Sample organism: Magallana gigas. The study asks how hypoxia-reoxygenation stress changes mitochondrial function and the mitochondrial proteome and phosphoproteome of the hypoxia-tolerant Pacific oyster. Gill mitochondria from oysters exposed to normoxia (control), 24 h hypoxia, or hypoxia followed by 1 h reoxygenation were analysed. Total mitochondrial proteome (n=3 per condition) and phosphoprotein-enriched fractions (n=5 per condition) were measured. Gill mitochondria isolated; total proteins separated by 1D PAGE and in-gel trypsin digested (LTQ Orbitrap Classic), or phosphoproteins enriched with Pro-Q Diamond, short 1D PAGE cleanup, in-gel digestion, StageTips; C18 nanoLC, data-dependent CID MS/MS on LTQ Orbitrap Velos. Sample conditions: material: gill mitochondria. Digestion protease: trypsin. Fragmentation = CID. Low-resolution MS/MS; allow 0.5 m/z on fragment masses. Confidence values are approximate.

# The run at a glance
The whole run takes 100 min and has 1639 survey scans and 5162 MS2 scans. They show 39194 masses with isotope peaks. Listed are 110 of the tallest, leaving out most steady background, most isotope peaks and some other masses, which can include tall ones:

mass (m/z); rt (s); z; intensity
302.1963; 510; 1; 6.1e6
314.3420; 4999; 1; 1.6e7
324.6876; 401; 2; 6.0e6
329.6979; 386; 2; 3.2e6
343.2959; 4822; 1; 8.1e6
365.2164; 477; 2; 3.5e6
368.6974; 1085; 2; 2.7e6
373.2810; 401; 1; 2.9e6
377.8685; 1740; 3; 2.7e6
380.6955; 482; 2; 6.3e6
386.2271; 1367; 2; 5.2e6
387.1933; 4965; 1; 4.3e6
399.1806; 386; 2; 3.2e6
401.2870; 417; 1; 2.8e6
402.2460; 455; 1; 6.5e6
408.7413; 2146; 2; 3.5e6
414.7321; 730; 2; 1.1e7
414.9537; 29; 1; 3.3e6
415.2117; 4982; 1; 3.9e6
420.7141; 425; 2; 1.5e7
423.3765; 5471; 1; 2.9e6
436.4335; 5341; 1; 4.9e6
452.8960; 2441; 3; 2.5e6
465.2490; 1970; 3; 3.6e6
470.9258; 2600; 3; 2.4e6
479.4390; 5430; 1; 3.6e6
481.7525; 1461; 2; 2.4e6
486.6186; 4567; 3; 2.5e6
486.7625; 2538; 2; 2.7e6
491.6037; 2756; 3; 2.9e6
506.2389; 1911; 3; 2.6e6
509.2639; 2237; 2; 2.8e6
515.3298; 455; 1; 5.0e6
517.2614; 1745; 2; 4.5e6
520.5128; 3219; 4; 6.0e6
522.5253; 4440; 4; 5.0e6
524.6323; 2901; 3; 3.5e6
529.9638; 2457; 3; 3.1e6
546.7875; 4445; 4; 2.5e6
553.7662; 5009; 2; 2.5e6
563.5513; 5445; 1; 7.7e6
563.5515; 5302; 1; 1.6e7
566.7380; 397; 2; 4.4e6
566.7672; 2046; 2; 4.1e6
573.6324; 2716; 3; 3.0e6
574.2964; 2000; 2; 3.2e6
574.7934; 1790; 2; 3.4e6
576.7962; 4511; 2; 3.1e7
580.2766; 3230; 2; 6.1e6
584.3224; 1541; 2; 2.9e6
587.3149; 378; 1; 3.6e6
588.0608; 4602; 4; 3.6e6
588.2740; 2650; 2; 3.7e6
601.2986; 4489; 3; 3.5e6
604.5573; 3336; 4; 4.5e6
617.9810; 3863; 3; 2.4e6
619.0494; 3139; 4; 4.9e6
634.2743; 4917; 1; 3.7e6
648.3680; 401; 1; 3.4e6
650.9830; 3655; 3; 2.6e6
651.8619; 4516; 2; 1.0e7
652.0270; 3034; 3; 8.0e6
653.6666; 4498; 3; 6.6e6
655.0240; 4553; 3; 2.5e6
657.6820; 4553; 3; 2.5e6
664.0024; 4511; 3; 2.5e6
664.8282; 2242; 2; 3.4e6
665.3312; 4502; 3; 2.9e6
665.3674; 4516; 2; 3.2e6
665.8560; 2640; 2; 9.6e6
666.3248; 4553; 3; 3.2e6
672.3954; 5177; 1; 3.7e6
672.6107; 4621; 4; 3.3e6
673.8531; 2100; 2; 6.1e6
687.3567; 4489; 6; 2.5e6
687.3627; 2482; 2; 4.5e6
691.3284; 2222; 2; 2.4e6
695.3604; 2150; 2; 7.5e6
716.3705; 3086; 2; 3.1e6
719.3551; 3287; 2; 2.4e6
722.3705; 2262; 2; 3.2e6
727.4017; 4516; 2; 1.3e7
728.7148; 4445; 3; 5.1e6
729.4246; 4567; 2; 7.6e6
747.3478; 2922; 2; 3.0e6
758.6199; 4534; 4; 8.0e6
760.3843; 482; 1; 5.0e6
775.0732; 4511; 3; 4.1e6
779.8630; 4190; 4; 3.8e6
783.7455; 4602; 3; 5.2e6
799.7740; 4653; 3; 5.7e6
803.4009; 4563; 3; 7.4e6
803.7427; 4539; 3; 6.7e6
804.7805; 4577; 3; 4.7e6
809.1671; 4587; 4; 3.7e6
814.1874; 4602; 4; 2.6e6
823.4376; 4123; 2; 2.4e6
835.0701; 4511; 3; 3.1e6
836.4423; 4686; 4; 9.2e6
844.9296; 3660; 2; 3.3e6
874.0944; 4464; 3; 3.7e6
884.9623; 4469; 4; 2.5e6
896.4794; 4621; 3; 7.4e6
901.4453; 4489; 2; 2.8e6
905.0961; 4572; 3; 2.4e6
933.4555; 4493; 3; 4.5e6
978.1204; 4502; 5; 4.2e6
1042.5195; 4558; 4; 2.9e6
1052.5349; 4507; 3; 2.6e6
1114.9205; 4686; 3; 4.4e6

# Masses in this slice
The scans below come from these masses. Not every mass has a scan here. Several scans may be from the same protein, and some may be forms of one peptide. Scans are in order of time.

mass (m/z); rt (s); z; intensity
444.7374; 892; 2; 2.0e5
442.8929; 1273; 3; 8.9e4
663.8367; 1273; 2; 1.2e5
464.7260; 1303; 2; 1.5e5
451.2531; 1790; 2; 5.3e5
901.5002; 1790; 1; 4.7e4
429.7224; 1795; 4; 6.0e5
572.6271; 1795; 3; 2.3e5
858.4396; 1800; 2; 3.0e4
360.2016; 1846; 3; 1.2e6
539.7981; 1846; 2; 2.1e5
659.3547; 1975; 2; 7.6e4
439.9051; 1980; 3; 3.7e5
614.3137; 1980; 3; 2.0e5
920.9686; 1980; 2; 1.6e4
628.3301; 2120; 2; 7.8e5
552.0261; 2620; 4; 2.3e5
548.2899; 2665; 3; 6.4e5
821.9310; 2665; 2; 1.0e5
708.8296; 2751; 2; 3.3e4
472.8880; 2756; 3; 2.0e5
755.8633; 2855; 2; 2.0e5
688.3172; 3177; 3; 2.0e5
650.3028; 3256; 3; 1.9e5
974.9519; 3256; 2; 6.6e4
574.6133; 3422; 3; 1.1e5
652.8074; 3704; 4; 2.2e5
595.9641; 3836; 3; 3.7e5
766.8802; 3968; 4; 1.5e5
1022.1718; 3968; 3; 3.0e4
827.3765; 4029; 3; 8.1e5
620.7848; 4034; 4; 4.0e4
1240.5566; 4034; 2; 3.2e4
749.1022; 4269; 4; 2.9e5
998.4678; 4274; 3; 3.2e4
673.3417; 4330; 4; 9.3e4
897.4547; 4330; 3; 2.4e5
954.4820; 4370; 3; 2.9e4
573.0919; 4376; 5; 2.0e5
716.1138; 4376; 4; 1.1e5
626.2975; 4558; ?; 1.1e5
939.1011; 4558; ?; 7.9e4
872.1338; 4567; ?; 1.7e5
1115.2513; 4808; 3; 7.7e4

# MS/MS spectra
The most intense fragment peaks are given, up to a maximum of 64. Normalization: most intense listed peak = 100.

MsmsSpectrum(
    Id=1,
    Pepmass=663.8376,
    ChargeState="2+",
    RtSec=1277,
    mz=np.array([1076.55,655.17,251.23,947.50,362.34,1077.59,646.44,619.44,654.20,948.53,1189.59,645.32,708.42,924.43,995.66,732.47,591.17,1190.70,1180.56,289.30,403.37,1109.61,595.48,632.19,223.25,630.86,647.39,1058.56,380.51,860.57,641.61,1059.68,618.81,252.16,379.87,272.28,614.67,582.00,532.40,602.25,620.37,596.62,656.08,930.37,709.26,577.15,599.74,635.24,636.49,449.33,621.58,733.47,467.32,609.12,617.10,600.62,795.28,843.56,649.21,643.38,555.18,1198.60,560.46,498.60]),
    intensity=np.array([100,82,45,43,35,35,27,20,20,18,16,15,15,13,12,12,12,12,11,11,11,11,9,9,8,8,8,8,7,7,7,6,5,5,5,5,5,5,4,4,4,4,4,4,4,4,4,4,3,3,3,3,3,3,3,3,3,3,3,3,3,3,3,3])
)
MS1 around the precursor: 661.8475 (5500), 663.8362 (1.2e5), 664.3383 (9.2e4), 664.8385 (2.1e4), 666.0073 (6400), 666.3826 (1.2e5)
Assignments:
y10: 1076.55
precursor-H2O²⁺: 655.17
b2: 251.23
y9: 947.50
b3-H2O: 362.34
y10 13C: 1077.59
y6: 619.44
y9 13C: 948.53
y11: 1189.59
b6: 708.42
b8: 924.43
b9: 995.66
y7: 732.47
b11²⁺: 591.17
y11 13C: 1190.70
b11: 1180.56
y4: 403.37
b10: 1109.61
b5 or y11²⁺: 595.48
a2: 223.25
y10-H2O: 1058.56
y8: 860.57
y5: 532.40
y6 13C: 620.37
b6 13C: 709.26
b4-H2O: 449.33
y7 13C: 733.47
b4: 467.32
b7: 795.28
y8-NH3: 843.56
Proposed peptide: HLESQLSEANAK (confidence 99%)

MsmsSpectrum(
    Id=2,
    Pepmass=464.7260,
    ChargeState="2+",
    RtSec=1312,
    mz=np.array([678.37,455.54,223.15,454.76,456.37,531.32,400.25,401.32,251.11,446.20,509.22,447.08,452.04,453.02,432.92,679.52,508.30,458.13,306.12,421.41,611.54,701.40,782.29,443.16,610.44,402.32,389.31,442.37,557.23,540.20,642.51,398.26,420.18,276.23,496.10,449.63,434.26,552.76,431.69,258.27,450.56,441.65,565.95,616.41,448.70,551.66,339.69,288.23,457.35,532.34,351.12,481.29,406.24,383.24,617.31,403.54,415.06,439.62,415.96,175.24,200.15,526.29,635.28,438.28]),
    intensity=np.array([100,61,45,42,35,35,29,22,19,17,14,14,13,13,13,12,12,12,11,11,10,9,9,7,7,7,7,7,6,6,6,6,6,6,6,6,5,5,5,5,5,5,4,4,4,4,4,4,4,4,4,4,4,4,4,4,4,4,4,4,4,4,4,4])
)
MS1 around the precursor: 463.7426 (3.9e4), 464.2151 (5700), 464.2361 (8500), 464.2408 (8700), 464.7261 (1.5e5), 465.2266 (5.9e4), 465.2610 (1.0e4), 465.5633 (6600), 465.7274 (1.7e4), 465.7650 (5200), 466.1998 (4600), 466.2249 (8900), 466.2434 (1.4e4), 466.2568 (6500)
Assignments:
y6: 678.37
precursor-H2O²⁺: 455.54
a2: 223.15
y5: 531.32
b2: 251.11
y6 13C: 679.52
y7²⁺: 421.41
b7: 782.29
y3: 389.31
y4-H2O: 442.37
b5: 540.20
b3: 398.26
y2: 276.23
y5 13C: 532.34
b6-H2O: 635.28
Proposed peptide: SYM[+15.9949]AALEK (confidence 99%)

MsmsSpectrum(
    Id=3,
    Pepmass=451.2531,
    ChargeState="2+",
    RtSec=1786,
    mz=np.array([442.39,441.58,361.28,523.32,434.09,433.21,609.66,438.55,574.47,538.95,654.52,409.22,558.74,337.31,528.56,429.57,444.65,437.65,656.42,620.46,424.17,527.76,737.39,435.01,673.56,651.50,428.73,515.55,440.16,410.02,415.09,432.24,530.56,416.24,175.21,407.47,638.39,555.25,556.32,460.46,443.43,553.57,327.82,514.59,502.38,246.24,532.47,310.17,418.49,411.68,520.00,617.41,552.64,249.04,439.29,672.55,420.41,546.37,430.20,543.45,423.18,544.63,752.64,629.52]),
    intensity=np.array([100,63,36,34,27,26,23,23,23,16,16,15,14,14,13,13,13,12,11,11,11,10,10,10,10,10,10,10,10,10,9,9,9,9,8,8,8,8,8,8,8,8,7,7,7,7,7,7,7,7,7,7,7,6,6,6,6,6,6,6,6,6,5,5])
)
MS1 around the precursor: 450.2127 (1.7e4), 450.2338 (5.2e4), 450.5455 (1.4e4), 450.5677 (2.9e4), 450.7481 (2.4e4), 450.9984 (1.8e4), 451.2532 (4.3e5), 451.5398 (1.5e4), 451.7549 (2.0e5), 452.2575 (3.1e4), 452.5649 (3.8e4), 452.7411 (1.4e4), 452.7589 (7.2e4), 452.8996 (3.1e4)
Assignments:
y3: 361.28
b5-H2O: 523.32
y5: 574.47
y6²⁺: 337.31
b6: 656.42
y6: 673.56
b6-H2O: 638.39
y4: 460.46
y2: 246.24
Proposed peptide: EVVNVDVK (confidence 99%)

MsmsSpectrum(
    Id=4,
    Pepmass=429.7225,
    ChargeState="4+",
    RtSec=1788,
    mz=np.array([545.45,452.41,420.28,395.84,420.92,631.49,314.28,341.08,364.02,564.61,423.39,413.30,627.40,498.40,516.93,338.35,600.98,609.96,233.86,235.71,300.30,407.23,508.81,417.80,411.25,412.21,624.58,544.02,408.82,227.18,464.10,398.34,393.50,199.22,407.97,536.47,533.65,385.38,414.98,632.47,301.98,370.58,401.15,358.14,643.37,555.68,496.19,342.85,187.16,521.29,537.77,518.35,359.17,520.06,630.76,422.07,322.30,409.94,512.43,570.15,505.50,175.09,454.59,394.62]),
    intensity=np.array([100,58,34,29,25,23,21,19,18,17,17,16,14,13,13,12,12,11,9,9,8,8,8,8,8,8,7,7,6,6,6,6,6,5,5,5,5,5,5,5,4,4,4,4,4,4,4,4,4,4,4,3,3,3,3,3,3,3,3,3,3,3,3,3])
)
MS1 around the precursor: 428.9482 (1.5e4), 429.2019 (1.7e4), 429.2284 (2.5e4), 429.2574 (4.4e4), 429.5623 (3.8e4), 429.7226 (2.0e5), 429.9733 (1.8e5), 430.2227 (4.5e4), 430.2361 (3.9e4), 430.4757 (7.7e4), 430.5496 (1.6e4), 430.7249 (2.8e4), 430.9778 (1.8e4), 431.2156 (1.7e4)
Assignments:
y9²⁺: 545.45
y7²⁺: 452.41
y6²⁺: 395.84
b5²⁺ or y2-NH3: 314.28
y9³⁺: 364.02
b5: 627.40
b4: 498.40
y8²⁺: 516.93
y5²⁺: 338.35
y10-H2O²⁺: 600.98
y10²⁺: 609.96
b7²⁺ or y10³⁺: 407.23
y1: 175.09
Proposed peptide: VRELEGELDSEQRR (confidence 99%)

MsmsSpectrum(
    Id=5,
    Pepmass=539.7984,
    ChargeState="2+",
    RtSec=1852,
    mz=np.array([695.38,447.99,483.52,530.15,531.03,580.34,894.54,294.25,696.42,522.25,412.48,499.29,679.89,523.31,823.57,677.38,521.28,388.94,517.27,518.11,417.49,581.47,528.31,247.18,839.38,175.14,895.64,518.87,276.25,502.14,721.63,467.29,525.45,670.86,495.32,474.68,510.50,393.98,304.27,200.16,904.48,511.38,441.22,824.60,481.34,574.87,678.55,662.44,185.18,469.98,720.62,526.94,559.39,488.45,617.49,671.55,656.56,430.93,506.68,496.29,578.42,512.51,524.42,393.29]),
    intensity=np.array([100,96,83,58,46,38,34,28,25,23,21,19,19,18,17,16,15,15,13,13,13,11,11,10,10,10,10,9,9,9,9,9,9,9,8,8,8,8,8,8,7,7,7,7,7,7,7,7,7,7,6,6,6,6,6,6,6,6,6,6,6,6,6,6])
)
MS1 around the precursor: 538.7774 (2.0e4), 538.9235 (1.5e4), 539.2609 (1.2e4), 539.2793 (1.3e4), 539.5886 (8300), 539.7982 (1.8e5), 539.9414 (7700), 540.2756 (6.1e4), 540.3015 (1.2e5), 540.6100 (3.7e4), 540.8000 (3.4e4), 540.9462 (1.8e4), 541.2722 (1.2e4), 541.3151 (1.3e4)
Assignments:
y5: 695.38
y7²⁺: 447.99
y8²⁺: 483.52
y4: 580.34
y7: 894.54
y5 13C: 696.42
y6²⁺: 412.48
b5: 499.29
y6: 823.57
y5-H2O: 677.38
y4 13C: 581.47
y1: 175.14
y7 13C: 895.64
y2: 304.27
b8: 904.48
y6 13C: 824.60
b5-H2O: 481.34
y5-H2O 13C: 678.55
b6: 662.44
b2: 185.18
Proposed peptide: IAAKDYIER (confidence 99%)

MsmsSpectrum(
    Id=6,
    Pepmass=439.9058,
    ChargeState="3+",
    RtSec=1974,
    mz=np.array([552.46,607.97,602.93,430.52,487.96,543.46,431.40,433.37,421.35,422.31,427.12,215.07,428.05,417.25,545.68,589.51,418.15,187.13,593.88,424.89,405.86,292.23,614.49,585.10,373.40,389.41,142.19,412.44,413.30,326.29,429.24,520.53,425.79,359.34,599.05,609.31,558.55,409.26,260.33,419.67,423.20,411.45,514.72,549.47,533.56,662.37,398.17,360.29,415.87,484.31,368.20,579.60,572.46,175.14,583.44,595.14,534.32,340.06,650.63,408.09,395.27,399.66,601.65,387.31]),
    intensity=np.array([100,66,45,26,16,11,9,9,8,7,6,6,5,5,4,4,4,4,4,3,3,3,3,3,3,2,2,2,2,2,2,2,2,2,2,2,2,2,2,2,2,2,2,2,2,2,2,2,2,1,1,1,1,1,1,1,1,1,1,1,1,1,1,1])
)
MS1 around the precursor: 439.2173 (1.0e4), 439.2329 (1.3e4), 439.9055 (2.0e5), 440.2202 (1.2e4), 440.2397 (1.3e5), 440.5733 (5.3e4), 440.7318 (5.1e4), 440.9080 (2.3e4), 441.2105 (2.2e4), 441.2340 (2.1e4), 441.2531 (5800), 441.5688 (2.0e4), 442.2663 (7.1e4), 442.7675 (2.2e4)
Assignments:
y10²⁺: 552.46
y11²⁺: 602.93
y9²⁺: 487.96
y10-H2O²⁺: 543.46
b2: 215.07
y3: 417.25
a2: 187.13
Proposed peptide: LTESGIKGDLER (confidence 99%)

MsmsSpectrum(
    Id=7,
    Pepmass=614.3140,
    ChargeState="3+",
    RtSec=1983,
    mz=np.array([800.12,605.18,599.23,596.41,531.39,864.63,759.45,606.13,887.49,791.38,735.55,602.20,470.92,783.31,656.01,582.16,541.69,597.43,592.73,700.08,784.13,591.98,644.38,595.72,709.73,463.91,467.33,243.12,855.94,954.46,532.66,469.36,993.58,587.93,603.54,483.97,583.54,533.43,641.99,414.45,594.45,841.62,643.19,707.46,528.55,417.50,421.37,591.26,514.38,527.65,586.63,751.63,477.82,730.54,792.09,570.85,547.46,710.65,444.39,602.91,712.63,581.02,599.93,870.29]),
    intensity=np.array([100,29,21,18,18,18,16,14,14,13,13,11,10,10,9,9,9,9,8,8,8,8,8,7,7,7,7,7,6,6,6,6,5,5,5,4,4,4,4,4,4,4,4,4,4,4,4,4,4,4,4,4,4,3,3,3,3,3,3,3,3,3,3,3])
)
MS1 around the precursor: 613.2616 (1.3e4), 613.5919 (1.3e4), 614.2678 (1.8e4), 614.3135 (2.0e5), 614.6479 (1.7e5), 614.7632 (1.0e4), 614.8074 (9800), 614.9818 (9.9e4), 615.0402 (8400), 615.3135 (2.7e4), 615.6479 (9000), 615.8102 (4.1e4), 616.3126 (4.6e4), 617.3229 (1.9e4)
Assignments:
y13²⁺: 800.12
b10²⁺: 599.23
y4: 531.39
y14²⁺: 864.63
y6: 759.45
y7: 887.49
y12²⁺: 735.55
b11²⁺: 656.01
b9²⁺: 541.69
y11²⁺: 700.08
y5: 644.38
b2: 243.12
b8: 954.46
b7: 841.62
b7²⁺: 421.37
b8²⁺: 477.82
y7²⁺: 444.39
Proposed peptide: IEEANRQIQDLNNQR (confidence 99%)

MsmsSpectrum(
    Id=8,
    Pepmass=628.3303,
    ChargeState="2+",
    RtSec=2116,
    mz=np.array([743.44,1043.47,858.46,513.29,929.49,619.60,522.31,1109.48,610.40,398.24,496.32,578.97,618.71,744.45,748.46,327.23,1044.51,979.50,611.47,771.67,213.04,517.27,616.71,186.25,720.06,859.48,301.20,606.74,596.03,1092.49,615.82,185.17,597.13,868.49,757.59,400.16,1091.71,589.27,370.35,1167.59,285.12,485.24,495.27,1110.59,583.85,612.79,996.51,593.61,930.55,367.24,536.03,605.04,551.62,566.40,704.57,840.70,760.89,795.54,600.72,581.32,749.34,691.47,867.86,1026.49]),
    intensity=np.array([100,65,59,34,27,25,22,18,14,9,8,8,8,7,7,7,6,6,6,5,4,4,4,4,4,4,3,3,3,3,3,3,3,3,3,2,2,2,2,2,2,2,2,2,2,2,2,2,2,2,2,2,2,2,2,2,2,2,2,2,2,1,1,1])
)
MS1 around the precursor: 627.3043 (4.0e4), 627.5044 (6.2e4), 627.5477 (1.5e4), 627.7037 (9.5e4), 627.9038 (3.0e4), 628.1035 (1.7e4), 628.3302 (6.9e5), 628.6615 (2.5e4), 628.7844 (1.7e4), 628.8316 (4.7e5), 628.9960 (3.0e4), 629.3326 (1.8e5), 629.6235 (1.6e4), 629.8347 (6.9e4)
Assignments:
y6: 743.44
y9: 1043.47
y7: 858.46
b5: 513.29
y8: 929.49
precursor-H2O²⁺: 619.60
y9²⁺: 522.31
b10: 1109.48
b6: 610.40
b4: 398.24
b5-NH3: 496.32
y10²⁺: 578.97
y6 13C: 744.45
b3: 327.23
y9 13C: 1044.51
b9-NH3: 979.50
b6 13C: 611.47
b2: 213.04
y4: 517.27
y7 13C: 859.48
b10-NH3: 1092.49
a2: 185.17
b8: 868.49
b5-H2O: 495.27
b10 13C: 1110.59
b9: 996.51
y8 13C: 930.55
Proposed peptide: VLNADPEEQIK (confidence 99%)

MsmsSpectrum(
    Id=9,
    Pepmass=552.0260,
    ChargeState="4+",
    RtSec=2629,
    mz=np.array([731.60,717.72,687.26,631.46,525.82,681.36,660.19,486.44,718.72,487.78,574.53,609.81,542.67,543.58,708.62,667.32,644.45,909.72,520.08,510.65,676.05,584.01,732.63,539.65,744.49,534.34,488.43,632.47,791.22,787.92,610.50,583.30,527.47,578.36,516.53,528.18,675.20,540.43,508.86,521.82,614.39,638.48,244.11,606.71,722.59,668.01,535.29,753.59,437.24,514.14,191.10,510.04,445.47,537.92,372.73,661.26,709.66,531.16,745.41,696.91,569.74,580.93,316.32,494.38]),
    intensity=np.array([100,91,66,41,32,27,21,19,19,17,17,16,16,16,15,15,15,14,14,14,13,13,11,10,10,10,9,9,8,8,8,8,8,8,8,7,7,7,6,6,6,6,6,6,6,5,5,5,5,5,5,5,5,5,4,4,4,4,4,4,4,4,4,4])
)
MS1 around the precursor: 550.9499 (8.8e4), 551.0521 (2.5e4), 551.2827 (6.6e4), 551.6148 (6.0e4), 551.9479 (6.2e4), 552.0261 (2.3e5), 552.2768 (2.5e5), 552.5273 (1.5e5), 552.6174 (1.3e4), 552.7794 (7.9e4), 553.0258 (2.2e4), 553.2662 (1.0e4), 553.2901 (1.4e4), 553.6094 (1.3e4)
Assignments:
b13²⁺: 731.60
b18³⁺: 687.26
y5: 631.46
b14³⁺: 525.82
y11²⁺: 660.19
b4: 486.44
b10²⁺: 574.53
b11²⁺: 609.81
b12²⁺: 667.32
b16²⁺: 909.72
y6: 744.49
y5 13C: 632.47
b14²⁺: 787.92
y4: 516.53
b9²⁺: 508.86
y5-NH3: 614.39
y6 13C: 745.41
Proposed peptide: KKQTDTANEMADQIDQLQK (confidence 99%)

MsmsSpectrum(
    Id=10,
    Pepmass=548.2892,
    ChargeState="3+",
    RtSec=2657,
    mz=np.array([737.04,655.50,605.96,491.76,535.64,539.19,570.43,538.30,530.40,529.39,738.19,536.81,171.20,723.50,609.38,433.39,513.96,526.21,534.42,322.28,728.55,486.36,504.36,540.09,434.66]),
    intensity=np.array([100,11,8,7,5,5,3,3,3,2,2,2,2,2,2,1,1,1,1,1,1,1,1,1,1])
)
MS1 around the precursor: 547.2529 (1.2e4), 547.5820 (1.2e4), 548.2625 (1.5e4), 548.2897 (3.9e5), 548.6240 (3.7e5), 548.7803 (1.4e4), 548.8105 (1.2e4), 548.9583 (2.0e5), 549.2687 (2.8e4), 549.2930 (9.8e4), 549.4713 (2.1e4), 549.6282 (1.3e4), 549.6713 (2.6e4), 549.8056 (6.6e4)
Assignments:
y13²⁺: 737.04
y12²⁺: 655.50
y11²⁺: 605.96
y13³⁺: 491.76
y10²⁺: 570.43
Proposed peptide: AVYVALQSLDNNHAK (confidence 90%)

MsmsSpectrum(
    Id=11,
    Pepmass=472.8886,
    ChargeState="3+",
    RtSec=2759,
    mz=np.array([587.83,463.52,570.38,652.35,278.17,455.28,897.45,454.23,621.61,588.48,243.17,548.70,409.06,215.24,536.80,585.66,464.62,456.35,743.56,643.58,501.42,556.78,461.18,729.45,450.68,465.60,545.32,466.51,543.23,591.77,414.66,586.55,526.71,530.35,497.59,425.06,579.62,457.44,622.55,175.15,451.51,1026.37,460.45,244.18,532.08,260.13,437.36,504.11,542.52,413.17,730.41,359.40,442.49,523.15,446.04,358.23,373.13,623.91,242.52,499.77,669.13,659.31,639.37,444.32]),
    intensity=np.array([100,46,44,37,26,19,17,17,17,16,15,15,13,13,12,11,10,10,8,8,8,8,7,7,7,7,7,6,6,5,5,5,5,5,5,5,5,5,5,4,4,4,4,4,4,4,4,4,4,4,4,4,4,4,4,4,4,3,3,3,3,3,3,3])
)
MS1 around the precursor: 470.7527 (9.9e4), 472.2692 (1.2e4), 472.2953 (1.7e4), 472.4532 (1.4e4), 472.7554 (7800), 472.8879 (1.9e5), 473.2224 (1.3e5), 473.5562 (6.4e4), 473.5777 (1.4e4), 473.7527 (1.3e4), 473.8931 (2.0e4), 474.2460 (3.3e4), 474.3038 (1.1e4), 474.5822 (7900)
Assignments:
y10²⁺: 587.83
b10²⁺: 570.38
y11²⁺: 652.35
y2: 278.17
b2: 243.17
y7²⁺: 409.06
a2: 215.24
y9²⁺: 530.35
y2-H2O: 260.13
b3: 358.23
Proposed peptide: IEDLEVHGMDMK (confidence 99%)

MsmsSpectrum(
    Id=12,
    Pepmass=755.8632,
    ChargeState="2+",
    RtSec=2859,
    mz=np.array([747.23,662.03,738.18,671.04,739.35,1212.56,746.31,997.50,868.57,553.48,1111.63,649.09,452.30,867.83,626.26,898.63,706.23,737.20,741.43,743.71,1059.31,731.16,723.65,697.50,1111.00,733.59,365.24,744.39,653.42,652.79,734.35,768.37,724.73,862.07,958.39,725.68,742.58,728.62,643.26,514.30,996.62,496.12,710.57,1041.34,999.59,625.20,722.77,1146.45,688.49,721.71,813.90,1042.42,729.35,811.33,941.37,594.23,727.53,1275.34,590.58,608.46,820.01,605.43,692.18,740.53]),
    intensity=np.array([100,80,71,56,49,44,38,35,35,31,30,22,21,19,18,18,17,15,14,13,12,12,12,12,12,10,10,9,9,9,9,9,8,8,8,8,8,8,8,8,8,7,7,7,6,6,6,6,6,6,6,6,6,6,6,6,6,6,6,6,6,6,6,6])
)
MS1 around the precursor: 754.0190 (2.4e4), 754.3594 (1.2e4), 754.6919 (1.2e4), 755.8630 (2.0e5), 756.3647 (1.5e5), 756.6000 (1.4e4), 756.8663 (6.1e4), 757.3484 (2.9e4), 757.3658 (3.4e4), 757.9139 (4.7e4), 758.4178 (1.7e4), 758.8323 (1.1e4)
Assignments:
precursor-H2O²⁺: 747.23
y11-H2O²⁺: 662.03
y11²⁺: 671.04
y10: 1212.56
y8: 997.50
y7: 868.57
y5: 553.48
y9: 1111.63
y4: 452.30
b6-NH3: 626.26
y12²⁺: 706.23
b9: 1059.31
y12-H2O²⁺: 697.50
y3: 365.24
a7: 744.39
b8: 958.39
b6: 643.26
b5: 514.30
b5-H2O: 496.12
b6-H2O: 625.20
b10: 1146.45
b8-NH3: 941.37
Proposed peptide: VAQTNEEWTSFAK (confidence 99%)

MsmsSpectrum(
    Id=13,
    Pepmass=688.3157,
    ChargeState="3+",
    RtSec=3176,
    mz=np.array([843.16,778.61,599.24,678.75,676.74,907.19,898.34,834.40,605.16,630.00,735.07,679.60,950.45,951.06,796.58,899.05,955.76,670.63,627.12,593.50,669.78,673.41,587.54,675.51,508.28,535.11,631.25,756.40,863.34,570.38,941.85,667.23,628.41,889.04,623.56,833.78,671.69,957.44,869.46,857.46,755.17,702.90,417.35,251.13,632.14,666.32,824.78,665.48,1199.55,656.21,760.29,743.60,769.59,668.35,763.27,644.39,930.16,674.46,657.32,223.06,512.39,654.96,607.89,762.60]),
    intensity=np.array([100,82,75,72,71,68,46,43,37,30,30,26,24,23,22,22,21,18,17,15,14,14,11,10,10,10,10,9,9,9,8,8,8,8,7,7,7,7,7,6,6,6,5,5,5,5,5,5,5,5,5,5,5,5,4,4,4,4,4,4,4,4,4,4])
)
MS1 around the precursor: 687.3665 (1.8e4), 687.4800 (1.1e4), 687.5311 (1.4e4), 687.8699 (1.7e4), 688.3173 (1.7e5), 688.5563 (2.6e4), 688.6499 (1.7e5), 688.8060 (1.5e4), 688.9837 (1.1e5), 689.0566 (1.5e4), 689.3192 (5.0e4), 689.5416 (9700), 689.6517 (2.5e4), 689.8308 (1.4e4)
Assignments:
y15²⁺: 843.16
y14²⁺: 778.61
y16²⁺: 907.19
y16³⁺: 605.16
y13²⁺: 735.07
y17²⁺: 950.45
y11²⁺ or y5: 627.12
y12-H2O²⁺: 675.51
b4: 508.28
y9²⁺: 535.11
y6: 756.40
y10²⁺: 570.38
y7: 869.46
b2: 251.13
a2: 223.06
y4: 512.39
Proposed peptide: YSQESTDLAAQLEDAEHR (confidence 99%)

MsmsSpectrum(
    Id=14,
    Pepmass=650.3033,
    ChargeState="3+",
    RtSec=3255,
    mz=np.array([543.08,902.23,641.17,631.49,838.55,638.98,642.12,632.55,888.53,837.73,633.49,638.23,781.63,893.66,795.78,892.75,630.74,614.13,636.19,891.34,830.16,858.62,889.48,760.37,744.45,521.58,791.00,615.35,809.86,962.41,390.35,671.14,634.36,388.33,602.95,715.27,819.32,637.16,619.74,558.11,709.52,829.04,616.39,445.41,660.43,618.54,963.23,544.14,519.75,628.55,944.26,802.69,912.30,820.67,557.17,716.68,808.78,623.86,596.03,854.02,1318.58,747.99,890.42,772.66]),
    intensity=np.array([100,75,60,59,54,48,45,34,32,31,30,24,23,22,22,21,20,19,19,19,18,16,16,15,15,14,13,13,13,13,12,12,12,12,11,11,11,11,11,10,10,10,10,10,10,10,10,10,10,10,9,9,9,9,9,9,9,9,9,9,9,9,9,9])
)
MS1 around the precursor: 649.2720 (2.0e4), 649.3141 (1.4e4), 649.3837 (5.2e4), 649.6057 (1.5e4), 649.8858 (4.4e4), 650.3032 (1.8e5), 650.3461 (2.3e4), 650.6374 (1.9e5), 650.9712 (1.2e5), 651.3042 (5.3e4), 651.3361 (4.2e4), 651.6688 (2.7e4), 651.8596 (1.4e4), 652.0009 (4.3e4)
Against scan 9, this peptide measures about 256.19 Da lighter. Shared peaks include that scan's y5 and y6. Moved by the same mass, divided by the ion's charge: scan 9's b16²⁺ to 781.63 (b14²⁺ here).
Assignments:
b16²⁺: 902.23
y5: 631.49
b15²⁺: 837.73
b14²⁺: 781.63
b8: 891.34
b7: 760.37
y6: 744.45
b9: 962.41
y3: 388.33
b15-H2O²⁺: 829.04
b9 13C: 963.23
b12 or y11: 1318.58
Proposed peptide: QTDTANEMADQIDQLQK (confidence 99%)

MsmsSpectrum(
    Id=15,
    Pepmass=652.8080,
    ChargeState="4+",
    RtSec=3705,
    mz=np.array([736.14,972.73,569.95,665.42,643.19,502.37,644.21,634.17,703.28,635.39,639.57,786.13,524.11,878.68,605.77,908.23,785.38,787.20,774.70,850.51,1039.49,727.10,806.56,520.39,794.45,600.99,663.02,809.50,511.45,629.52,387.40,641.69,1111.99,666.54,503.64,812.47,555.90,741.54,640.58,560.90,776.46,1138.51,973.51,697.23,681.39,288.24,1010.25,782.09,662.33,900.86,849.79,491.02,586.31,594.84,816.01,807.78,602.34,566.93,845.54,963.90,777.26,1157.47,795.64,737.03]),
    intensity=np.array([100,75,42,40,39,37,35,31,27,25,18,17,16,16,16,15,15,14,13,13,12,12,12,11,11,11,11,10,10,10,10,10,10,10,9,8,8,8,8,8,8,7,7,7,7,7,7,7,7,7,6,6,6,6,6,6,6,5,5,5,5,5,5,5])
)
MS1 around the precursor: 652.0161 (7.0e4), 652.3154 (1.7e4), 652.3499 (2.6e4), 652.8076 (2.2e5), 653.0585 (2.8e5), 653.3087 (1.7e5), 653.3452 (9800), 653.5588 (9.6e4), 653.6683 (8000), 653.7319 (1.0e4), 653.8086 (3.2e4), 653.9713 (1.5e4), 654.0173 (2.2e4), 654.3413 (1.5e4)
Assignments:
y12²⁺ or b13²⁺: 736.14
b17²⁺: 972.73
b10²⁺ or y9²⁺: 569.95
y5: 665.42
b11²⁺: 643.19
y4: 502.37
b18³⁺: 703.28
y13³⁺: 524.11
b16³⁺: 605.77
b16²⁺: 908.23
y13²⁺: 785.38
b20³⁺: 774.70
b9: 1039.49
b13-H2O²⁺ or y12-H2O²⁺: 727.10
b9²⁺: 520.39
y6: 794.45
y15³⁺: 600.99
b7: 809.50
y3: 387.40
y5 13C: 666.54
b21³⁺: 812.47
b19³⁺: 741.54
y2: 288.24
y11²⁺: 662.33
y6 13C: 795.64
Proposed peptide: KYSDTDVTEVFGKDNDEYDVLR (confidence 99%)

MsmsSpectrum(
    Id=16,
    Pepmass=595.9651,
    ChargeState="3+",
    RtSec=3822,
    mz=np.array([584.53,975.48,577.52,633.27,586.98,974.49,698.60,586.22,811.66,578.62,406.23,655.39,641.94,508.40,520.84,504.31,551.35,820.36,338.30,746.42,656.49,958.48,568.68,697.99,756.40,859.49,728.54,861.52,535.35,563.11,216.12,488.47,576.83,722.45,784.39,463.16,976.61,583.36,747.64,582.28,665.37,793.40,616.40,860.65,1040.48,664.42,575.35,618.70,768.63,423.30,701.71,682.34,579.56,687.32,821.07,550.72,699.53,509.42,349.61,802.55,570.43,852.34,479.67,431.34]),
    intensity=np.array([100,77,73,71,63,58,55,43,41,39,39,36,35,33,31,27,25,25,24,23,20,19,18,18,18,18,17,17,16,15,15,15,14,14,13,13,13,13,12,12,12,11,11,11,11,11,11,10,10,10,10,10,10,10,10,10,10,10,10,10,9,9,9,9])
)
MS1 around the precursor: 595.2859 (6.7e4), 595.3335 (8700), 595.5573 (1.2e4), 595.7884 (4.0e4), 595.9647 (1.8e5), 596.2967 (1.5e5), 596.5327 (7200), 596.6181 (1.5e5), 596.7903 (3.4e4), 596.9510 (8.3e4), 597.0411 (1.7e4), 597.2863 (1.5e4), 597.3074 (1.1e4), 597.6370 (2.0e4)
Assignments:
y8: 975.48
b10²⁺: 577.52
y5: 633.27
b12²⁺ or b6: 698.60
b14-H2O²⁺ or b7: 811.66
b7²⁺: 406.23
b11²⁺: 641.94
b9²⁺: 520.84
y4: 504.31
b5: 551.35
b14²⁺: 820.36
y6: 746.42
y8-NH3: 958.48
b13²⁺: 756.40
y7: 861.52
y8²⁺: 488.47
y8 13C: 976.61
b9: 1040.48
b4: 423.30
y11²⁺: 682.34
y7²⁺: 431.34
Proposed peptide: HTAIQFLNDLENDQK (confidence 99%)

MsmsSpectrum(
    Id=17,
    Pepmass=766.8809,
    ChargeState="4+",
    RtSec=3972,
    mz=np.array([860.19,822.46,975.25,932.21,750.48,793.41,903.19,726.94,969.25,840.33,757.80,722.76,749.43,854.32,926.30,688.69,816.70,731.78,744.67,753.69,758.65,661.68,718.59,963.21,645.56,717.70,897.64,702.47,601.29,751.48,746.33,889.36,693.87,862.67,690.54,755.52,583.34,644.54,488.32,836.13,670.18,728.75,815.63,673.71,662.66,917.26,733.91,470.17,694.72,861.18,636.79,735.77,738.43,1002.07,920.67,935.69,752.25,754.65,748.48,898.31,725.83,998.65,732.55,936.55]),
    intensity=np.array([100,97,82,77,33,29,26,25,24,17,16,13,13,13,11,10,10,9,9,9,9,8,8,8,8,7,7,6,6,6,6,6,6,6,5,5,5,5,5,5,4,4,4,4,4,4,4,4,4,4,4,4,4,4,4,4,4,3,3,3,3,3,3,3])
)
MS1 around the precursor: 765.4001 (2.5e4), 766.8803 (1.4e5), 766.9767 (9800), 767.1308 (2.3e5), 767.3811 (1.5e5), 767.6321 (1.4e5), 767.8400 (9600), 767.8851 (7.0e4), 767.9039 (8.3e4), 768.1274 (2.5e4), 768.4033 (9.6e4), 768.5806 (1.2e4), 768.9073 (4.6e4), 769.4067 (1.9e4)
Assignments:
y23³⁺: 860.19
y22³⁺: 822.46
y26³⁺: 975.25
y25³⁺: 932.21
y20³⁺ or b14²⁺: 750.48
y21³⁺: 793.41
y15²⁺: 840.33
y18³⁺: 688.69
y13²⁺: 718.59
b6: 601.29
Proposed peptide: AAESELSEANERVNELSAQVSSFQGQKR (confidence 99%)

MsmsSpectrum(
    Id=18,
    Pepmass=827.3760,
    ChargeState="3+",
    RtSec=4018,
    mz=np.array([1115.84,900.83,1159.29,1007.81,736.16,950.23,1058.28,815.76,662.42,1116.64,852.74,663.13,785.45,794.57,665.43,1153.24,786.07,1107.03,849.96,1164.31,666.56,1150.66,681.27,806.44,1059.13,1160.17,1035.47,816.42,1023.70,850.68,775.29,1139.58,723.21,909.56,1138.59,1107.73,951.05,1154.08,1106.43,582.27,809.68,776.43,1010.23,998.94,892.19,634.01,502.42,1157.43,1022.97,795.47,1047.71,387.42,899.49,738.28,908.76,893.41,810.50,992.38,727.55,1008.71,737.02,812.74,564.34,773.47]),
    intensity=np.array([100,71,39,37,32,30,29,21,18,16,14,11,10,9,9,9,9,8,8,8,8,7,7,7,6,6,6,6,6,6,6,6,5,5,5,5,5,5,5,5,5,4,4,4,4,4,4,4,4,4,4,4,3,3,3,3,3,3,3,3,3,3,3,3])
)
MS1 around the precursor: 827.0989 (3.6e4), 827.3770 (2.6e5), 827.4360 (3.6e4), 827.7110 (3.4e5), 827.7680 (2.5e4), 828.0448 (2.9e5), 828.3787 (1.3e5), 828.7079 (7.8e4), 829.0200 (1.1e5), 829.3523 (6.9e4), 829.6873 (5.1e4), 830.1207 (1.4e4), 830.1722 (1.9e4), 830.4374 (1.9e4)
Against scan 15, the neutral mass is about 128.10 Da lighter. Recurring here: that scan's y3, y4, y5, y6, y11²⁺ and y13²⁺. Moved by the same mass: that scan's b7 to 681.27 (b6 here).
Assignments:
y19²⁺: 1115.84
y15²⁺: 900.83
y20²⁺: 1159.29
y17²⁺: 1007.81
y12²⁺: 736.16
y16²⁺: 950.23
y18²⁺: 1058.28
y11²⁺: 662.42
y13²⁺: 785.45
y6: 794.57
y5: 665.43
y14²⁺: 849.96
b6: 681.27
y7: 909.56
y9: 1138.59
b5: 582.27
y4: 502.42
b10: 1157.43
y6 13C: 795.47
y3: 387.42
Proposed peptide: YSDTDVTEVFGKDNDEYDVLR (confidence 99%)

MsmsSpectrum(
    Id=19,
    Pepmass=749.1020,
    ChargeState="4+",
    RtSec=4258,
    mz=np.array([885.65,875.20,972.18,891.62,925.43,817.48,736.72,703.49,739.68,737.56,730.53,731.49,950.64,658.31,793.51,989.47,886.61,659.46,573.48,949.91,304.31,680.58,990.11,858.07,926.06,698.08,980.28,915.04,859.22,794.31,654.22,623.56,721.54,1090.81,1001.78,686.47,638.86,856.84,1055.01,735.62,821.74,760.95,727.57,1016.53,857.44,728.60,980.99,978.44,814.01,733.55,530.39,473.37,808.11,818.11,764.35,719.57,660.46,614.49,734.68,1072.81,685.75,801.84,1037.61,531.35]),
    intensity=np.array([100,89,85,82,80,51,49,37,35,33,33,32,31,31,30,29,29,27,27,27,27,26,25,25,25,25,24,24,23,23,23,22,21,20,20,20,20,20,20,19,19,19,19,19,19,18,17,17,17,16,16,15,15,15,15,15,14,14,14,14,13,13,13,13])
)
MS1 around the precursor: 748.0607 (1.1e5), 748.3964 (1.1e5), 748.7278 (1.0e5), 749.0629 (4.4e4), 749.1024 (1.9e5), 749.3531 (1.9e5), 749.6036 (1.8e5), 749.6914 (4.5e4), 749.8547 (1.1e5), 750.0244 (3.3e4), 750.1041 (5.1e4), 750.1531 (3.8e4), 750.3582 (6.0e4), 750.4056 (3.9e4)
Assignments:
b8: 885.65
y15²⁺: 875.20
y14²⁺: 817.48
y12²⁺: 703.49
y17²⁺: 989.47
b8 13C: 886.61
y2: 304.31
b11²⁺: 623.56
y19²⁺: 1090.81
b6: 686.47
y18²⁺: 1055.01
y13²⁺: 760.95
b9: 1016.53
y4-NH3: 473.37
Proposed peptide: KLESDIQAMQTDLDEMNNEVKAADER (confidence 90%)

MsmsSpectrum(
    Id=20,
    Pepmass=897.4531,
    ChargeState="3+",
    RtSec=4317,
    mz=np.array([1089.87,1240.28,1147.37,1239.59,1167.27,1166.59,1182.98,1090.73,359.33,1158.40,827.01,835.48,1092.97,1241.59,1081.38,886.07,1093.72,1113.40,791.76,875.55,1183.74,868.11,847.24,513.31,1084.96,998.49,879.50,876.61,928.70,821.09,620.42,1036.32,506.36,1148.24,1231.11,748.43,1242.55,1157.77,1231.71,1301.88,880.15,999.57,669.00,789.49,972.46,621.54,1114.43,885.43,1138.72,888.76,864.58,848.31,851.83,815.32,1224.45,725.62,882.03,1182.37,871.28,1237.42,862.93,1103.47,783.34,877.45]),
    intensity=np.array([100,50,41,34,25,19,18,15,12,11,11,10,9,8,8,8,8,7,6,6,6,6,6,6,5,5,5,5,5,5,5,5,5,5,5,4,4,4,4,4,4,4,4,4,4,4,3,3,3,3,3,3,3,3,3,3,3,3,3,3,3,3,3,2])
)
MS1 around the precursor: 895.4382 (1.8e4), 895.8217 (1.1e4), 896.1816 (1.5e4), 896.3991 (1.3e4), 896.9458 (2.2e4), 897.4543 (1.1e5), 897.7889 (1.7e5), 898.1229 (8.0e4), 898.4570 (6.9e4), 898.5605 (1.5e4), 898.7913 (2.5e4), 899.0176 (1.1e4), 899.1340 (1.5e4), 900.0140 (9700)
Assignments:
y18²⁺: 1089.87
y19²⁺: 1147.37
y21²⁺: 1239.59
b20²⁺: 1166.59
y20²⁺: 1182.98
y3: 359.33
b20-NH3²⁺: 1158.40
y21³⁺: 827.01
y7: 835.48
b19²⁺: 1092.97
y10: 1241.59
y18-NH3²⁺ or a10: 1081.38
y9: 1113.40
b5: 513.31
y8: 998.49
b16²⁺: 928.70
y5: 620.42
y4: 506.36
y6: 748.43
y10 13C: 1242.55
y8 13C: 999.57
b14²⁺: 789.49
y9 13C: 1114.43
b13²⁺: 725.62
Proposed peptide: VLNADPEEQIKVLQDYSQNFPSR (confidence 99%)

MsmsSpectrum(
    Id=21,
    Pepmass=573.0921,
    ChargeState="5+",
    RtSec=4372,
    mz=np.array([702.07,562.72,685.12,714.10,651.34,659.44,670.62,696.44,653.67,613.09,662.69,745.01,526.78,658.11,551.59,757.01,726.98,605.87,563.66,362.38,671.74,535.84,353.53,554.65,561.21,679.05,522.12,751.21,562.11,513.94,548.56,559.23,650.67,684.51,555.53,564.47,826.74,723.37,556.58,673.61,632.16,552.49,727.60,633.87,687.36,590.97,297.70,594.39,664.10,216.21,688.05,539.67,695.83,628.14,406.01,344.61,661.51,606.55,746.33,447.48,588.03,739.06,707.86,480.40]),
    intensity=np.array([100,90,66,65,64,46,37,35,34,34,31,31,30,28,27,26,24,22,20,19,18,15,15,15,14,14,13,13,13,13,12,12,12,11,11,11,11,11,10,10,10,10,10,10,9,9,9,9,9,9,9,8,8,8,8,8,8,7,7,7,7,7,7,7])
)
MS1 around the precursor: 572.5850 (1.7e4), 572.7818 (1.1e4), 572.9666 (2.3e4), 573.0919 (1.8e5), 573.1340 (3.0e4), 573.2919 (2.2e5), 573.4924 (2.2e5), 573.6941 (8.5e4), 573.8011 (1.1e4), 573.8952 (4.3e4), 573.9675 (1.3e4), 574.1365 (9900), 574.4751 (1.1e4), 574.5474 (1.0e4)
Assignments:
b19³⁺: 702.07
y19³⁺: 685.12
y20³⁺: 714.10
y18³⁺: 651.34
y12²⁺: 670.62
y17³⁺: 613.09
y13²⁺: 726.98
b11²⁺ or y11²⁺: 605.87
b6²⁺: 362.38
b9²⁺: 513.94
y10²⁺: 548.56
y15²⁺ or b15²⁺: 826.74
b6: 723.37
b5²⁺: 297.70
b5: 594.39
b2: 216.21
b7²⁺: 406.01
Proposed peptide: SKYSQESTDLAAQLEDAEHRIGALTK (confidence 90%)

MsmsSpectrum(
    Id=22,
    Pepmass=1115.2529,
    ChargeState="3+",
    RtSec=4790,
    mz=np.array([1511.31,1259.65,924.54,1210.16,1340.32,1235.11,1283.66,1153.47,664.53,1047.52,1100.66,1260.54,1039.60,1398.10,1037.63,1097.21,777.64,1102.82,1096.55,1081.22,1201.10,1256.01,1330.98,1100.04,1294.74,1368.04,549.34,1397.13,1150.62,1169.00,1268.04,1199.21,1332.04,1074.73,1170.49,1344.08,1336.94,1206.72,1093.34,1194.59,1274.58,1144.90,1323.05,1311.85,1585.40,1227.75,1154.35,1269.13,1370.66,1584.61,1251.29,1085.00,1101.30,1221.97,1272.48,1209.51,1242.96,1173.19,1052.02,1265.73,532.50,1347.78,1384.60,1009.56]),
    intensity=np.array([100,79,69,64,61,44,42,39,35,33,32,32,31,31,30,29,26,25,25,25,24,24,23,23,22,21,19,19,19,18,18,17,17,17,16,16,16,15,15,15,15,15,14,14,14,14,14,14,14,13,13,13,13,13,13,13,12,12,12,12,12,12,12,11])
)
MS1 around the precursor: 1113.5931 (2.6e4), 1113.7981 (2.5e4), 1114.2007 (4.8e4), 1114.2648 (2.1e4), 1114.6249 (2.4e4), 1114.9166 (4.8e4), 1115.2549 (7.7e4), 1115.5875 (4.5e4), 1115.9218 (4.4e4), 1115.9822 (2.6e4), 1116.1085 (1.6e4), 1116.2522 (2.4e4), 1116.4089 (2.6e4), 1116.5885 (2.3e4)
Assignments: no assignments
Proposed peptide: no confident match

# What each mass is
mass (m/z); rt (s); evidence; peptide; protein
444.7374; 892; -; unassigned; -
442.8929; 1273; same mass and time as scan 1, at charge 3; HLESQLSEANAK; Paramyosin (K1R1B3)
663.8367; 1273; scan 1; HLESQLSEANAK; Paramyosin (K1R1B3)
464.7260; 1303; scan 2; SYM[+15.9949]AALEK; UDP-glucose:glycoprotein glucosyltransferase 1 (K1RTD6)
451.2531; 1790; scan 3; EVVNVDVK; UDP-glucose:glycoprotein glucosyltransferase 1 (K1RTD6)
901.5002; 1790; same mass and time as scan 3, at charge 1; EVVNVDVK; UDP-glucose:glycoprotein glucosyltransferase 1 (K1RTD6)
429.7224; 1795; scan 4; VRELEGELDSEQRR; Paramyosin (K1R1B3)
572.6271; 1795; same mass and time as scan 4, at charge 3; VRELEGELDSEQRR; Paramyosin (K1R1B3)
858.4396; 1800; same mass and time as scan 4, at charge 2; VRELEGELDSEQRR; Paramyosin (K1R1B3)
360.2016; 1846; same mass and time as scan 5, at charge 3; IAAKDYIER; UDP-glucose:glycoprotein glucosyltransferase 1 (K1RTD6)
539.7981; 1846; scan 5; IAAKDYIER; UDP-glucose:glycoprotein glucosyltransferase 1 (K1RTD6)
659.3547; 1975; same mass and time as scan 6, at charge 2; LTESGIKGDLER; long-chain-fatty-acid--CoA ligase (A0A8W8IL50)
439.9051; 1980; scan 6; LTESGIKGDLER; long-chain-fatty-acid--CoA ligase (A0A8W8IL50)
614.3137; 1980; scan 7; IEEANRQIQDLNNQR; Paramyosin (K1R1B3)
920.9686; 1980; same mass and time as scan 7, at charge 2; IEEANRQIQDLNNQR; Paramyosin (K1R1B3)
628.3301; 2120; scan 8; VLNADPEEQIK; UDP-glucose:glycoprotein glucosyltransferase 1 (K1RTD6)
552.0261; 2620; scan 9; KKQTDTANEMADQIDQLQK; Paramyosin (K1R1B3)
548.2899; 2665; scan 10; AVYVALQSLDNNHAK; UDP-glucose:glycoprotein glucosyltransferase 1 (K1RTD6)
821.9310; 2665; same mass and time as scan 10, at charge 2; AVYVALQSLDNNHAK; UDP-glucose:glycoprotein glucosyltransferase 1 (K1RTD6)
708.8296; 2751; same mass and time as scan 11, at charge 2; IEDLEVHGMDMK; UDP-glucose:glycoprotein glucosyltransferase 1 (K1RTD6)
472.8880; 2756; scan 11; IEDLEVHGMDMK; UDP-glucose:glycoprotein glucosyltransferase 1 (K1RTD6)
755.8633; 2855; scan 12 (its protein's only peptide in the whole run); VAQTNEEWTSFAK; beta-N-acetylhexosaminidase (A0A8W8NMB2) (rests on one peptide)
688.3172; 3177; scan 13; YSQESTDLAAQLEDAEHR; Paramyosin (K1R1B3)
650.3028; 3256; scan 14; QTDTANEMADQIDQLQK; Paramyosin (K1R1B3)
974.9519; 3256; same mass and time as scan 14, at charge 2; QTDTANEMADQIDQLQK; Paramyosin (K1R1B3)
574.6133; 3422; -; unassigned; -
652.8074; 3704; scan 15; KYSDTDVTEVFGKDNDEYDVLR; UDP-glucose:glycoprotein glucosyltransferase 1 (K1RTD6)
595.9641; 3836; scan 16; HTAIQFLNDLENDQK; UDP-glucose:glycoprotein glucosyltransferase 1 (K1RTD6)
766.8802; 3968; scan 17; AAESELSEANERVNELSAQVSSFQGQKR; Paramyosin (K1R1B3)
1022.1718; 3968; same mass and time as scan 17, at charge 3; AAESELSEANERVNELSAQVSSFQGQKR; Paramyosin (K1R1B3)
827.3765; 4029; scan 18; YSDTDVTEVFGKDNDEYDVLR; UDP-glucose:glycoprotein glucosyltransferase 1 (K1RTD6)
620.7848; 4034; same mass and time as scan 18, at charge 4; YSDTDVTEVFGKDNDEYDVLR; UDP-glucose:glycoprotein glucosyltransferase 1 (K1RTD6)
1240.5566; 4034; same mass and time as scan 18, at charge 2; YSDTDVTEVFGKDNDEYDVLR; UDP-glucose:glycoprotein glucosyltransferase 1 (K1RTD6)
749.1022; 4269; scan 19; KLESDIQAMQTDLDEMNNEVKAADER; Paramyosin (K1R1B3)
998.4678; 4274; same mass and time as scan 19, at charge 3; KLESDIQAMQTDLDEMNNEVKAADER; Paramyosin (K1R1B3)
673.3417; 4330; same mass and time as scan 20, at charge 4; VLNADPEEQIKVLQDYSQNFPSR; UDP-glucose:glycoprotein glucosyltransferase 1 (K1RTD6)
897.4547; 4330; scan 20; VLNADPEEQIKVLQDYSQNFPSR; UDP-glucose:glycoprotein glucosyltransferase 1 (K1RTD6)
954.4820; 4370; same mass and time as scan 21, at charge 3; SKYSQESTDLAAQLEDAEHRIGALTK; Paramyosin (K1R1B3)
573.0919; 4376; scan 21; SKYSQESTDLAAQLEDAEHRIGALTK; Paramyosin (K1R1B3)
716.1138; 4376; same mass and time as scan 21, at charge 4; SKYSQESTDLAAQLEDAEHRIGALTK; Paramyosin (K1R1B3)
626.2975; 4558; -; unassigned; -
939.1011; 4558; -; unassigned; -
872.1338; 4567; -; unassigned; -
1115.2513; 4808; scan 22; unassigned; -

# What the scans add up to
- Scans 1, 4, 7, 9, 13, 14, 17, 19 and 21: 9 peptides of Paramyosin (CGI_10025110, K1R1B3, Magallana gigas). These scans cover residues 211-229, 268-320, 440-493 and 558-571 of its 712 residues.
- Scans 2, 3, 5, 8, 10, 11, 15, 16, 18 and 20: 10 peptides of UDP-glucose:glycoprotein glucosyltransferase 1 (CGI_10019410, K1RTD6, Magallana gigas). These scans cover residues 322-344, 391-405, 531-561, 739-753, 775-794 and 939-946 of its 1528 residues.